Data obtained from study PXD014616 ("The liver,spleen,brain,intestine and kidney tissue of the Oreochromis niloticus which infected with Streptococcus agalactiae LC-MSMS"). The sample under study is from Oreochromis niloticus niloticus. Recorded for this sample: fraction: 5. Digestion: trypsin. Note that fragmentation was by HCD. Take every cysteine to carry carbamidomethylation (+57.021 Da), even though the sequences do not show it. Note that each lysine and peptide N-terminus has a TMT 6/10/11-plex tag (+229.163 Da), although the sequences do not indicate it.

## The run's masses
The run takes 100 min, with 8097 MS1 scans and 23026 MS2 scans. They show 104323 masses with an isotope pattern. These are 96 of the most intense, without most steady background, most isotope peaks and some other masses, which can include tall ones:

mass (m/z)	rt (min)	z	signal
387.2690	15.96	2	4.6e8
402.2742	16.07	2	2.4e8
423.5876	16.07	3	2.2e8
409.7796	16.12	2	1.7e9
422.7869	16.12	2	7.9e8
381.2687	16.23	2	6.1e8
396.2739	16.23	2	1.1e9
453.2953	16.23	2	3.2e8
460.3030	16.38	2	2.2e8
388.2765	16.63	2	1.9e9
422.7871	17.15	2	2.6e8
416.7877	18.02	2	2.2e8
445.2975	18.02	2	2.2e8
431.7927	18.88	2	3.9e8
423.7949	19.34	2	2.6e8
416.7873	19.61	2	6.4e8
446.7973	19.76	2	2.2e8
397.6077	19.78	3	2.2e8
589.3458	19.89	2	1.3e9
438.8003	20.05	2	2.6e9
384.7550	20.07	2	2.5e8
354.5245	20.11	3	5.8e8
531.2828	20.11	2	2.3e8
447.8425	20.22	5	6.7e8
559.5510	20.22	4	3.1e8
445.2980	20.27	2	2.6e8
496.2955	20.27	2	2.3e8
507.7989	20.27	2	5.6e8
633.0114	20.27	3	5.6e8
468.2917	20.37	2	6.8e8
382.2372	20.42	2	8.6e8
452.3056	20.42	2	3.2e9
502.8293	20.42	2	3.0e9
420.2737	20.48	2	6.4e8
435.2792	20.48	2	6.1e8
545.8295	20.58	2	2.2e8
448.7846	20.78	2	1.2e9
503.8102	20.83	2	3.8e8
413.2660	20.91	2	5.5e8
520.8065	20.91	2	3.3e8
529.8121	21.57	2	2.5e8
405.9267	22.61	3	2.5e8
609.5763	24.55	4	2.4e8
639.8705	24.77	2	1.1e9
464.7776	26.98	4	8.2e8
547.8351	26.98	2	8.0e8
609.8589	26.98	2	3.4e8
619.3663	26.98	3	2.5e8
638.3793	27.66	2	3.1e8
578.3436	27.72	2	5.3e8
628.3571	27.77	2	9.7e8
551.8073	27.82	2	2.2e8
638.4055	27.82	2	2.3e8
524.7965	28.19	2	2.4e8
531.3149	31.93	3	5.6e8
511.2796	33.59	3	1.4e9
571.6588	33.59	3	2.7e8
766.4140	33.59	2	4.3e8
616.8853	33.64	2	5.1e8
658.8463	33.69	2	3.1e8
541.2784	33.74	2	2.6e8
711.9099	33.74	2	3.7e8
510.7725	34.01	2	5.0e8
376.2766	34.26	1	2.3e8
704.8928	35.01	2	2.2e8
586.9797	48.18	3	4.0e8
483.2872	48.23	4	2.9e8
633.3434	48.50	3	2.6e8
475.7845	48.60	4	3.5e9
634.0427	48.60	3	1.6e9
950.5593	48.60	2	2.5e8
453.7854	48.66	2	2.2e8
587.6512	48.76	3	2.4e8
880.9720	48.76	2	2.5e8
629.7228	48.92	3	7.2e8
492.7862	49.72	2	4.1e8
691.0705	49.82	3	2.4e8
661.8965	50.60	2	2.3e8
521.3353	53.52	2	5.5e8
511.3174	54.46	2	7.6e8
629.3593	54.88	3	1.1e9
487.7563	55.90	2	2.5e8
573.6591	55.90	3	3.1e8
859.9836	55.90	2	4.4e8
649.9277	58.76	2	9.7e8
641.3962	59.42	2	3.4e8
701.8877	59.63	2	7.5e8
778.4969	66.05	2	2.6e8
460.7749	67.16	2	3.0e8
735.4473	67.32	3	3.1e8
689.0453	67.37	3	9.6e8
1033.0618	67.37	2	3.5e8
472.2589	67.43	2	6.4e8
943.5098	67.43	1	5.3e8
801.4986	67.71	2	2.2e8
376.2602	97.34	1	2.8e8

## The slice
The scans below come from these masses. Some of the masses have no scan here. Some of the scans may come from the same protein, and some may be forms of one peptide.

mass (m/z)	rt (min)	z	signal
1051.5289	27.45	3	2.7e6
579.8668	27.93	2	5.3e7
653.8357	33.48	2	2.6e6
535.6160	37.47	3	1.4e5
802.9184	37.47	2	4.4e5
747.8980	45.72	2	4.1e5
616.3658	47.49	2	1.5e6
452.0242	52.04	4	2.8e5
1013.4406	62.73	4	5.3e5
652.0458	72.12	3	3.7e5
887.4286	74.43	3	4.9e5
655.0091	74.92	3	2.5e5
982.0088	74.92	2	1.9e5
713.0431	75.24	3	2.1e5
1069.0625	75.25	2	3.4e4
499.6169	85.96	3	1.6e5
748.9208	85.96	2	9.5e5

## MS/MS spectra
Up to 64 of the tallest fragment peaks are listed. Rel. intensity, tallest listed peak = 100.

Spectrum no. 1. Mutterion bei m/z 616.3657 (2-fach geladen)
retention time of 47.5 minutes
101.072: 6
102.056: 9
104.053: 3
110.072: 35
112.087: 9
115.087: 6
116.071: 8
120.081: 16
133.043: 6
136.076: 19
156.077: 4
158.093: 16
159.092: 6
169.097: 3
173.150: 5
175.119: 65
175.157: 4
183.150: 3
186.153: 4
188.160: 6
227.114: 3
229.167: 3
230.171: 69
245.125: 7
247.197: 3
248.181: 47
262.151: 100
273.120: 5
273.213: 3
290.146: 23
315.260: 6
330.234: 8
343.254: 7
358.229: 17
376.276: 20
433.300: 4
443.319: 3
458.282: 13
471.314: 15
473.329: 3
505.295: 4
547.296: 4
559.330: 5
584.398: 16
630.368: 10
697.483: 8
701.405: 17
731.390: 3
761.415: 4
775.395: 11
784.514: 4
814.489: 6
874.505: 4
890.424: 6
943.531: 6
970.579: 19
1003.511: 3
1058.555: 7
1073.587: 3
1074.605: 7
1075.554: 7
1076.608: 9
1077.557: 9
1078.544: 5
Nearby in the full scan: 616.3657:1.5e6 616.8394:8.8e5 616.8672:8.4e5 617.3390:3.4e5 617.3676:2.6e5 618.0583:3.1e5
Interpreted peaks:
| m/z | ion |
|---|---|
| 175.12 | y1 |
| 262.15 | y2 |
| 761.42 | y7 |
| 874.51 | y8 |
| 358.23 | b1 |
| 471.31 | b2 |
| 584.40 | b3 |
| 697.48 | b4 |
| 784.51 | b5 |
| 970.58 | b7 |
| 158.09 | y1-NH3 |
| 245.13 | y2-NH3 |
| 330.23 | a1 |
| 443.32 | a2 |
| 101.07 | Q immonium |
| 112.09 | R-NH3 immonium |
| 230.17 | tag ion |
Top hit: QLLLSADSR (99%)
Looks chimeric with: LDTAALEDR, charge 2, m/z 616.84; its peaks: y2 290.15, b2 458.28, b3 559.33, b4 630.37, b5 701.41, y7 775.40, b6 814.49, y8 890.42, b7 943.53, b8 1058.56

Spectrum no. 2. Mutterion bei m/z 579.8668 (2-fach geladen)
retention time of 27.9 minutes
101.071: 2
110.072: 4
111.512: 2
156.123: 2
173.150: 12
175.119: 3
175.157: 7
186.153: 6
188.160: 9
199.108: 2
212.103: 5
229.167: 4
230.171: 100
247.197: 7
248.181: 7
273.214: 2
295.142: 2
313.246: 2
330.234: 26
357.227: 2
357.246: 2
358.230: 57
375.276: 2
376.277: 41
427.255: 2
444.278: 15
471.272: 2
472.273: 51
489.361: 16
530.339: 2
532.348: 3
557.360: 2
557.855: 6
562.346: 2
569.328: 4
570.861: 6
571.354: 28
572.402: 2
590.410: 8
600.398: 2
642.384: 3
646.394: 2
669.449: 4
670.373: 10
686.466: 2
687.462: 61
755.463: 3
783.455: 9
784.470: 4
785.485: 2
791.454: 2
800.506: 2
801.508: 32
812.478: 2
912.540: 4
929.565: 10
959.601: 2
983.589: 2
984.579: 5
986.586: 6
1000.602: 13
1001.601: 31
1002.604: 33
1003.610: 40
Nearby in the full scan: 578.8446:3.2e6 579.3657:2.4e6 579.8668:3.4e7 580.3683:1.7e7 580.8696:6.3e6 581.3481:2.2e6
Interpreted peaks: -
Top hit: not identified

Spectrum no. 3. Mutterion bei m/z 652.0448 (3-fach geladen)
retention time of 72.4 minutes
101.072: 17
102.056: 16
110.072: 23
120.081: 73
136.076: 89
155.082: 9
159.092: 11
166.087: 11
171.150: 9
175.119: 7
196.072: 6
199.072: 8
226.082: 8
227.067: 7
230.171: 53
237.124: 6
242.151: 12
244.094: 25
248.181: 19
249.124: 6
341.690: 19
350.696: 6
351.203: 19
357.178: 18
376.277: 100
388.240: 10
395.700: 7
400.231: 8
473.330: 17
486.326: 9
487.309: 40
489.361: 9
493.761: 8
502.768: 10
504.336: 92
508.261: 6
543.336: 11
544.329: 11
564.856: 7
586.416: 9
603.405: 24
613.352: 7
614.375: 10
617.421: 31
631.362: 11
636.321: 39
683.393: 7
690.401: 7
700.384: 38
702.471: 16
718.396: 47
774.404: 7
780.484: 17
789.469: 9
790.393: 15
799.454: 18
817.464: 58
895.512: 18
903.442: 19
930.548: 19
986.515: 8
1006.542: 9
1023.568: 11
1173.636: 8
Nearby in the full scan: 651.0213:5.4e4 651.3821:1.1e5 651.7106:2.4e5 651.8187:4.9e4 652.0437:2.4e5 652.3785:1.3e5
Interpreted peaks:
| m/z | ion |
|---|---|
| 376.28 | y1 |
| 504.34 | y2 |
| 617.42 | y3 |
| 780.48 | y4 |
| 895.51 | y5 |
| 1023.57 | y6 |
| 388.24 | b2 |
| 487.31 | b3 |
| 544.33 | b4 |
| 631.36 | b5 |
| 718.40 | b6 |
| 817.46 | b7 |
| 930.55 | b8 |
| 1173.64 | b10 |
| 486.33 | y2-H2O |
| 1006.54 | y6-NH3 |
| 613.35 | b5-H2O |
| 700.38 | b6-H2O |
| 799.45 | b7-H2O |
| 690.40 | a6 |
| 789.47 | a7 |
| 242.15 | int. IQ |
| 244.09 | int. QD |
| 357.18 | int. IQD |
| 101.07 | Q immonium |
| 136.08 | Y immonium |
| 230.17 | tag ion |
Top hit: SAVGSSVIQDYLQK isolated at M+1 (99%)

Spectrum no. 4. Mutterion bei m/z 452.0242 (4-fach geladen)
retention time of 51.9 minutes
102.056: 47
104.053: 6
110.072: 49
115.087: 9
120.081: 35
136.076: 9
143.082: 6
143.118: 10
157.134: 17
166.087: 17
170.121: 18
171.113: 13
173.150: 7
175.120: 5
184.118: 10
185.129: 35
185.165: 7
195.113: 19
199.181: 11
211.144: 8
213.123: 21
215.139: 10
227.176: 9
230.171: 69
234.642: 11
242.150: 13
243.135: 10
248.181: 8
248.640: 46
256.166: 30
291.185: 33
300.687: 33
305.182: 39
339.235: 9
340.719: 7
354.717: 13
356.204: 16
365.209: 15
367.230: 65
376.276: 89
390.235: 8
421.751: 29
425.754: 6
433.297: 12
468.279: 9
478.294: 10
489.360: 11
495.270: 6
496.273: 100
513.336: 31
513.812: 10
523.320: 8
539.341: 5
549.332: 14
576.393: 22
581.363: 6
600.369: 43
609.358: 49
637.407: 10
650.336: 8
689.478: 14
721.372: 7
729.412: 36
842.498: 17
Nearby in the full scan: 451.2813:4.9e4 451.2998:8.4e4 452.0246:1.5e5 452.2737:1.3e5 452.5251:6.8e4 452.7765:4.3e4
Interpreted peaks:
| m/z | ion |
|---|---|
| 376.28 | y1 |
| 513.34 | y2 |
| 600.37 | y3 |
| 300.69 | y3++ |
| 729.41 | y4 |
| 365.21 | y4++ |
| 842.50 | y5 |
| 421.75 | y5++ |
| 478.29 | y6++ |
| 513.81 | y7++ |
| 549.33 | y8++ |
| 367.23 | b1 |
| 184.12 | b1++ |
| 496.27 | b2 |
| 248.64 | b2++ |
| 609.36 | b3 |
| 305.18 | b3++ |
| 354.72 | b4++ |
| 390.24 | b5++ |
| 425.75 | b6++ |
| 356.20 | y4-H2O++ |
| 339.24 | a1 |
| 468.28 | a2 |
| 581.36 | a3 |
| 115.09 | int. AA-CO |
| 143.08 | int. AA |
| 143.12 | int. VA-CO |
| 157.13 | int. AI-CO |
| 171.11 | int. VA |
| 185.13 | int. AI |
| 199.18 | int. II-CO |
| 215.14 | int. EL-CO |
| 227.18 | int. II |
| 242.15 | int. VAA |
| 243.14 | int. EL |
| 256.17 | int. AAI |
| 102.06 | E immonium |
| 110.07 | H immonium |
| 230.17 | tag ion |
Top hit: HELVAAIIQ[Deamidated]SHK (99%)

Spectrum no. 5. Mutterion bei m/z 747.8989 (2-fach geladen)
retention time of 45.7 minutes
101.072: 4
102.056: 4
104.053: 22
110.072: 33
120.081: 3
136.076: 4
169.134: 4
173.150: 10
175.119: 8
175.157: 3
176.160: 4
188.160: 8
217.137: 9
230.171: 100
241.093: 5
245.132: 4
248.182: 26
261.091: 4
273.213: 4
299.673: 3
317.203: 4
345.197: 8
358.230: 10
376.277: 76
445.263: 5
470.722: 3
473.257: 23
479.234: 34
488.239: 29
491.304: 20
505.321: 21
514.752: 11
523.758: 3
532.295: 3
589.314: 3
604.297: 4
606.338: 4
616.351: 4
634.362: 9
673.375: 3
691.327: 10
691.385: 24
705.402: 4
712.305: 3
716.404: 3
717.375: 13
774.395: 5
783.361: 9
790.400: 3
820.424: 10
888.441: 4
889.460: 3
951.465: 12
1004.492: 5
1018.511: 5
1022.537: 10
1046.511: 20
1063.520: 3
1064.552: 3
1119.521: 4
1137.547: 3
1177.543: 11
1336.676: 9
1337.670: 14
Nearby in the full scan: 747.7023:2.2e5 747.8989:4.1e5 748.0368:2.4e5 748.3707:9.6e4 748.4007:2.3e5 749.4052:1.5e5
Interpreted peaks:
| m/z | ion |
|---|---|
| 376.28 | y1 |
| 491.30 | y2 |
| 606.34 | y3 |
| 705.40 | y4 |
| 1022.54 | y7 |
| 358.23 | b2 |
| 473.26 | b3 |
| 604.30 | b4 |
| 691.33 | b5 |
| 790.40 | b6 |
| 889.46 | b7 |
| 1004.49 | b8 |
| 1119.52 | b9 |
| 589.31 | y3-NH3 |
| 445.26 | a3 |
| 104.05 | M immonium |
| 230.17 | tag ion |
Top hit: GADMSVVDDK (99%)

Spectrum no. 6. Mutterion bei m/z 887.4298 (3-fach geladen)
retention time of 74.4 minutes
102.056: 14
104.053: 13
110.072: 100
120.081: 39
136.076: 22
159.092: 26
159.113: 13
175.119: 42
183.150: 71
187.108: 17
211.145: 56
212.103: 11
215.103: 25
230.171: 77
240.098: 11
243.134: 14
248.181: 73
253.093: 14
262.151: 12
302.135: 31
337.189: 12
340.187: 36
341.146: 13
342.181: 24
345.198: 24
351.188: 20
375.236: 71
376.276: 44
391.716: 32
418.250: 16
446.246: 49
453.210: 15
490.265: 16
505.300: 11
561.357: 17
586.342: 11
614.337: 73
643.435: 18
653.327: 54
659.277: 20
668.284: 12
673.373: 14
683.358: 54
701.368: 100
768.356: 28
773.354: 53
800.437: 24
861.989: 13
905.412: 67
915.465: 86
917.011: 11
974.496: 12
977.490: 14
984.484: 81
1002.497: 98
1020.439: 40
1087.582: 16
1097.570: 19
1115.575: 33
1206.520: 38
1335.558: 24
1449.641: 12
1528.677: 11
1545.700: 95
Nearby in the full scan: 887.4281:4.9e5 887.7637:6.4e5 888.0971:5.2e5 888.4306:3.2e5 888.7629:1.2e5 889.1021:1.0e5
Interpreted peaks:
| m/z | ion |
|---|---|
| 175.12 | y1 |
| 262.15 | y2 |
| 375.24 | y3 |
| 490.27 | y4 |
| 653.33 | y5 |
| 768.36 | y6 |
| 905.41 | y7 |
| 453.21 | y7++ |
| 1020.44 | y8 |
| 1206.52 | y9 |
| 1335.56 | y10 |
| 668.28 | y10++ |
| 1545.70 | y12 |
| 773.35 | y12++ |
| 345.20 | b1 |
| 446.25 | b2 |
| 614.34 | b4 |
| 701.37 | b5 |
| 800.44 | b6 |
| 915.47 | b7 |
| 1002.50 | b8 |
| 1115.58 | b9 |
| 659.28 | y10-H2O++ |
| 1528.68 | y12-NH3 |
| 683.36 | b5-H2O |
| 984.48 | b8-H2O |
| 1097.57 | b9-H2O |
| 418.25 | a2 |
| 586.34 | a4 |
| 673.37 | a5 |
| 974.50 | a8 |
| 1087.58 | a9 |
| 159.11 | int. SV-CO |
| 183.15 | int. IP-CO |
| 187.11 | int. SV |
| 211.15 | int. IP |
| 215.10 | int. VD |
| 243.13 | int. LE |
| 253.09 | int. DH |
| 302.14 | int. SVD |
| 340.19 | int. PLE |
| 102.06 | E immonium |
| 110.07 | H immonium |
| 136.08 | Y immonium |
| 159.09 | W immonium |
| 230.17 | tag ion |
Top hit: DTPASVDSIPLEWDHDYDLSR (99%)

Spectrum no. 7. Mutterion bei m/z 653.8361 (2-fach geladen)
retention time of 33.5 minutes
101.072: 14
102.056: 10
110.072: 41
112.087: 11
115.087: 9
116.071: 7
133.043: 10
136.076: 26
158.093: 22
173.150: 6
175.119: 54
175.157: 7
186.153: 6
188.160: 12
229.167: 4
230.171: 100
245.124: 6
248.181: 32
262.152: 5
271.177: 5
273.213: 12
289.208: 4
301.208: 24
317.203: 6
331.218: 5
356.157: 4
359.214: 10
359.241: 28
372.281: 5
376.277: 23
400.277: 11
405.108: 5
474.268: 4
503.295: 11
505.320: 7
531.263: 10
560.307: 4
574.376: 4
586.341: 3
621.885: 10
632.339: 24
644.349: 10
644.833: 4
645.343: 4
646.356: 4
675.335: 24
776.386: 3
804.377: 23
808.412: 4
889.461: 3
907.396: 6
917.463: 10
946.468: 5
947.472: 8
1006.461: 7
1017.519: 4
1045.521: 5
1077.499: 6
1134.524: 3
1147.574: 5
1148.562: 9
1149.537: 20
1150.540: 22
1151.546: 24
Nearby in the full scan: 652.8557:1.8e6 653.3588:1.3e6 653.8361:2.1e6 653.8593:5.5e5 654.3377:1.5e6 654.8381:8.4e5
Interpreted peaks:
| m/z | ion |
|---|---|
| 175.12 | y1 |
| 262.15 | y2 |
| 503.30 | y4 |
| 632.34 | y5 |
| 907.40 | y7 |
| 1006.46 | y8 |
| 301.21 | b1 |
| 400.28 | b2 |
| 560.31 | b3 |
| 675.34 | b4 |
| 804.38 | b5 |
| 917.46 | b6 |
| 1045.52 | b7 |
| 158.09 | y1-NH3 |
| 245.12 | y2-NH3 |
| 273.21 | a1 |
| 372.28 | a2 |
| 776.39 | a5 |
| 889.46 | a6 |
| 644.83 | p-H2O++ |
| 405.11 | int. CDE |
| 101.07 | Q immonium |
| 102.06 | E immonium |
| 112.09 | R-NH3 immonium |
| 133.04 | C(cam) immonium |
| 230.17 | tag ion |
Top hit: AVCDELQSR (99%)

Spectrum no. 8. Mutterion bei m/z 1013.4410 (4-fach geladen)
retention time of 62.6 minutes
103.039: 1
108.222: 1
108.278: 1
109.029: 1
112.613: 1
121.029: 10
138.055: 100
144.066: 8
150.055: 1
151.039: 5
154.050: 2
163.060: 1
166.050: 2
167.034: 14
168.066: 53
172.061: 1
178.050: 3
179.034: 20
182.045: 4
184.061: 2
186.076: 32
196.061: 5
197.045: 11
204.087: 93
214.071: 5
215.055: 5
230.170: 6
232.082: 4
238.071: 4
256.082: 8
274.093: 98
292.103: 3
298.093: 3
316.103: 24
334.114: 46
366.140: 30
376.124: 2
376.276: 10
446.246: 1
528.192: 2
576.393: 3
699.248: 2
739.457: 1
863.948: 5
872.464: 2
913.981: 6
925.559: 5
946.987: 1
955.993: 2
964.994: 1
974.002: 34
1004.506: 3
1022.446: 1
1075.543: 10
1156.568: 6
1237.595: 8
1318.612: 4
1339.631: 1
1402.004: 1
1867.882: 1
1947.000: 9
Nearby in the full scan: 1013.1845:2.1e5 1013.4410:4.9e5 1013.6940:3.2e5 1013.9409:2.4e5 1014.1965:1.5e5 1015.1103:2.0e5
Interpreted peaks: -
Top hit: not identified

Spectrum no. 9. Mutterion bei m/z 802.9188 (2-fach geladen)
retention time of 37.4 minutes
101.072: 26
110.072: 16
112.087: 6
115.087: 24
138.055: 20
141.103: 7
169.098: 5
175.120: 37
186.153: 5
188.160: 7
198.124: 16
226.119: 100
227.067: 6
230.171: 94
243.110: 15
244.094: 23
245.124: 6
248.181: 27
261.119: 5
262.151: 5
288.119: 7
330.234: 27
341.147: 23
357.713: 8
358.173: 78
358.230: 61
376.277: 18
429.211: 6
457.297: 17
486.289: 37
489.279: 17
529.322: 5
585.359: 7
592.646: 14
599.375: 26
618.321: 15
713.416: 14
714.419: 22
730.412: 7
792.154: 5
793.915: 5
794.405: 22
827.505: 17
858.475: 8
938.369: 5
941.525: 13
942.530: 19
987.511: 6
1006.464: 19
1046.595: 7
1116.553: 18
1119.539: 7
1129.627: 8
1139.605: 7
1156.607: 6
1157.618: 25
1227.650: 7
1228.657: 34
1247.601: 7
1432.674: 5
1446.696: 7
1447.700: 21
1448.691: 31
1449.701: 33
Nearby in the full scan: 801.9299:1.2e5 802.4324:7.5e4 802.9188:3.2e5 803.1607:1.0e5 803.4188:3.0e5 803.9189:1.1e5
Interpreted peaks:
| m/z | ion |
|---|---|
| 175.12 | y1 |
| 262.15 | y2 |
| 489.28 | y4 |
| 618.32 | y5 |
| 1006.46 | y8 |
| 1119.54 | y9 |
| 1247.60 | y10 |
| 358.23 | b1 |
| 486.29 | b2 |
| 599.38 | b3 |
| 730.41 | b4 |
| 858.48 | b5 |
| 987.51 | b6 |
| 1116.55 | b7 |
| 245.12 | y2-NH3 |
| 429.21 | y7-H2O++ |
| 330.23 | a1 |
| 793.92 | p-H2O++ |
| 794.41 | p-NH3++ |
| 101.07 | Q immonium |
| 112.09 | R-NH3 immonium |
| 230.17 | tag ion |
Top hit: QQIMQEEVQSR (99%)

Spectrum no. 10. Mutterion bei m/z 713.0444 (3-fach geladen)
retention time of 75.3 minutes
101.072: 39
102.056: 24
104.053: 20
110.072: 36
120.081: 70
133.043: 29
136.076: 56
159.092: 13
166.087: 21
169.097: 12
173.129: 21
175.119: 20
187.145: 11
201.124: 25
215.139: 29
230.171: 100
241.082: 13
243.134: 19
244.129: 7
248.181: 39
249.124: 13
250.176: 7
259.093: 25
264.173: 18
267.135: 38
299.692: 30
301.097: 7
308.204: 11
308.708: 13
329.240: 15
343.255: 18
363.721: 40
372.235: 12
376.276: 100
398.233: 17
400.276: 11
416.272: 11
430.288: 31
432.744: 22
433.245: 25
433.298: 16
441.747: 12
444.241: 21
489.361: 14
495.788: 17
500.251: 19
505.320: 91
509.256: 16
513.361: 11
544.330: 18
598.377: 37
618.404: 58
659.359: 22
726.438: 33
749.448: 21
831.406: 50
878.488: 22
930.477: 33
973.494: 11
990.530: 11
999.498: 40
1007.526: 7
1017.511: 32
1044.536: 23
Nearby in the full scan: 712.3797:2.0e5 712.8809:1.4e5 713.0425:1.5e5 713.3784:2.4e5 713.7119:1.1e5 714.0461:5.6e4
Interpreted peaks:
| m/z | ion |
|---|---|
| 376.28 | y1 |
| 505.32 | y2 |
| 618.40 | y3 |
| 749.45 | y4 |
| 878.49 | y5 |
| 1007.53 | y6 |
| 329.24 | b1 |
| 416.27 | b2 |
| 544.33 | b3 |
| 659.36 | b4 |
| 831.41 | b6 |
| 930.48 | b7 |
| 1017.51 | b8 |
| 999.50 | b8-H2O |
| 101.07 | Q immonium |
| 102.06 | E immonium |
| 104.05 | M immonium |
| 230.17 | tag ion |
Top hit: VSQN[Deamidated]GDVSIEEMIEK (99%)

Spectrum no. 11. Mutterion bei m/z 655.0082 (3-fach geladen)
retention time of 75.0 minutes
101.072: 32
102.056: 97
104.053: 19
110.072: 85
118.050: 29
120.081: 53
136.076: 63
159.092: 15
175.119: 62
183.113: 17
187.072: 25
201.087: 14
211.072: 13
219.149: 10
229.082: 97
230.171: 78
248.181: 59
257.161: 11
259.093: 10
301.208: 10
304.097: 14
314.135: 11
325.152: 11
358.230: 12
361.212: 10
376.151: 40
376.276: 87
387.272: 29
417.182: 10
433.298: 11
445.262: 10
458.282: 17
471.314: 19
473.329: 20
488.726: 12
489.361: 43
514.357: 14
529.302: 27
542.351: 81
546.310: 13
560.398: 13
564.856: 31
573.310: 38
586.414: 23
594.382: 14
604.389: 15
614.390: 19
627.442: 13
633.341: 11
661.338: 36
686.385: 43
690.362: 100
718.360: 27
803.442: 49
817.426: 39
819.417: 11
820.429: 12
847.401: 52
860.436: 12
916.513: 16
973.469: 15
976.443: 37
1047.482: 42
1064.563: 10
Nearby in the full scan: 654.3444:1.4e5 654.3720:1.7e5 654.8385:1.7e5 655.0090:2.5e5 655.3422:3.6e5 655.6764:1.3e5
Interpreted peaks:
| m/z | ion |
|---|---|
| 175.12 | y1 |
| 387.27 | y3 |
| 633.34 | y5 |
| 690.36 | y6 |
| 803.44 | y7 |
| 358.23 | b1 |
| 445.26 | b2 |
| 546.31 | b3 |
| 661.34 | b4 |
| 718.36 | b5 |
| 847.40 | b6 |
| 976.44 | b7 |
| 1047.48 | b8 |
| 257.16 | y2-NH3 |
| 304.10 | int. GMD |
| 417.18 | int. LGMD |
| 101.07 | Q immonium |
| 102.06 | E immonium |
| 104.05 | M immonium |
| 230.17 | tag ion |
Top hit: QSTDGEEALLGMDLVR (99%)

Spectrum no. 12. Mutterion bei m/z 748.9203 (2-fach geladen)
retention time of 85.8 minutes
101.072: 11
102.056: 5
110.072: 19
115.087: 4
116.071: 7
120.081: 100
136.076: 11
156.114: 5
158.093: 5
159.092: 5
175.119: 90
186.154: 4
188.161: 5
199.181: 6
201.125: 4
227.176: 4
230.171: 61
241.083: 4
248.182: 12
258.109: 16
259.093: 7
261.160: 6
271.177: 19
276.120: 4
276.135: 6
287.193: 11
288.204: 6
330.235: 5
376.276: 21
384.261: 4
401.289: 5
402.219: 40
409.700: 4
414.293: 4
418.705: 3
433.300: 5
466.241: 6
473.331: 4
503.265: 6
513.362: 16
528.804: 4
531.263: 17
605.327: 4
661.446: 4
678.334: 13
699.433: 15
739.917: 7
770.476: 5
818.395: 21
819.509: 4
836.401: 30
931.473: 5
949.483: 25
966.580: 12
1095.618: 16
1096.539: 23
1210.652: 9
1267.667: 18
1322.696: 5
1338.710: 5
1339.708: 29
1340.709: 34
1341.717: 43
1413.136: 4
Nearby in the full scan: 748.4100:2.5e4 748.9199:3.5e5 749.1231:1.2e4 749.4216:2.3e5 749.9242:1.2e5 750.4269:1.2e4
Interpreted peaks:
| m/z | ion |
|---|---|
| 175.12 | y1 |
| 288.20 | y2 |
| 401.29 | y3 |
| 661.45 | y5 |
| 819.51 | y7 |
| 966.58 | y8 |
| 1095.62 | y9 |
| 1210.65 | y10 |
| 287.19 | b1 |
| 402.22 | b2 |
| 531.26 | b3 |
| 678.33 | b4 |
| 836.40 | b6 |
| 949.48 | b7 |
| 1096.54 | b8 |
| 158.09 | y1-NH3 |
| 271.18 | y2-NH3 |
| 384.26 | y3-NH3 |
| 818.40 | b6-H2O |
| 931.47 | b7-H2O |
| 503.27 | a3 |
| 739.92 | p-H2O++ |
| 199.18 | int. LI-CO |
| 201.13 | int. SI |
| 227.18 | int. LI |
| 261.16 | int. IF |
| 102.06 | E immonium |
| 120.08 | F immonium |
| 230.17 | tag ion |
Top hit: GDEFASIFLIR (99%)

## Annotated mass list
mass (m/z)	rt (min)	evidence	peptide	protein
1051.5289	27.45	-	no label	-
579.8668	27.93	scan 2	no label	-
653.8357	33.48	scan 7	AVCDELQSR	syne1b
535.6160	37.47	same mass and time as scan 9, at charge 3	QQIMQEEVQSR	syne1b
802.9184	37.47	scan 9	QQIMQEEVQSR	syne1b
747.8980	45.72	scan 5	GADMSVVDDK	ANKFY1
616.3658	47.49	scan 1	QLLLSADSR	syne1b
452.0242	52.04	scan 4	HELVAAIIQ[Deamidated]SHK	SCRN3
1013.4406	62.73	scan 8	no label	-
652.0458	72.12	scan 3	SAVGSSVIQDYLQK isolated at M+1	syne1b
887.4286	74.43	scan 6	DTPASVDSIPLEWDHDYDLSR	syne1b
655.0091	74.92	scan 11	QSTDGEEALLGMDLVR	SCRN3
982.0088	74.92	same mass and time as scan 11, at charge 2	QSTDGEEALLGMDLVR	SCRN3
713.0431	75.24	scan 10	VSQN[Deamidated]GDVSIEEMIEK	syne1b
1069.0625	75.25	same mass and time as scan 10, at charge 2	VSQN[Deamidated]GDVSIEEMIEK	syne1b
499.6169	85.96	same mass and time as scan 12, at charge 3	GDEFASIFLIR	ANKFY1
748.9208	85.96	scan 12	GDEFASIFLIR	ANKFY1

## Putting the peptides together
- Scans 1, 3, 6, 7, 9 and 10: 6 peptides of Spectrin repeat containing, nuclear envelope 1b (syne1b, I3IW83). These scans cover residues 4907-4917, 5205-5213, 6815-6828, 7506-7514, 7679-7693 and 8151-8171 of its 8662 residues.
- Scans 4 and 11: 2 peptides of Secernin 3 (SCRN3, I3JPS9). These scans cover residues 98-113 and 354-365 of its 418 residues.
- Scans 5 and 12: 2 peptides of Ankyrin repeat and FYVE domain containing 1 (ANKFY1, I3KLT0). These scans cover residues 315-325 and 685-694 of its 1176 residues.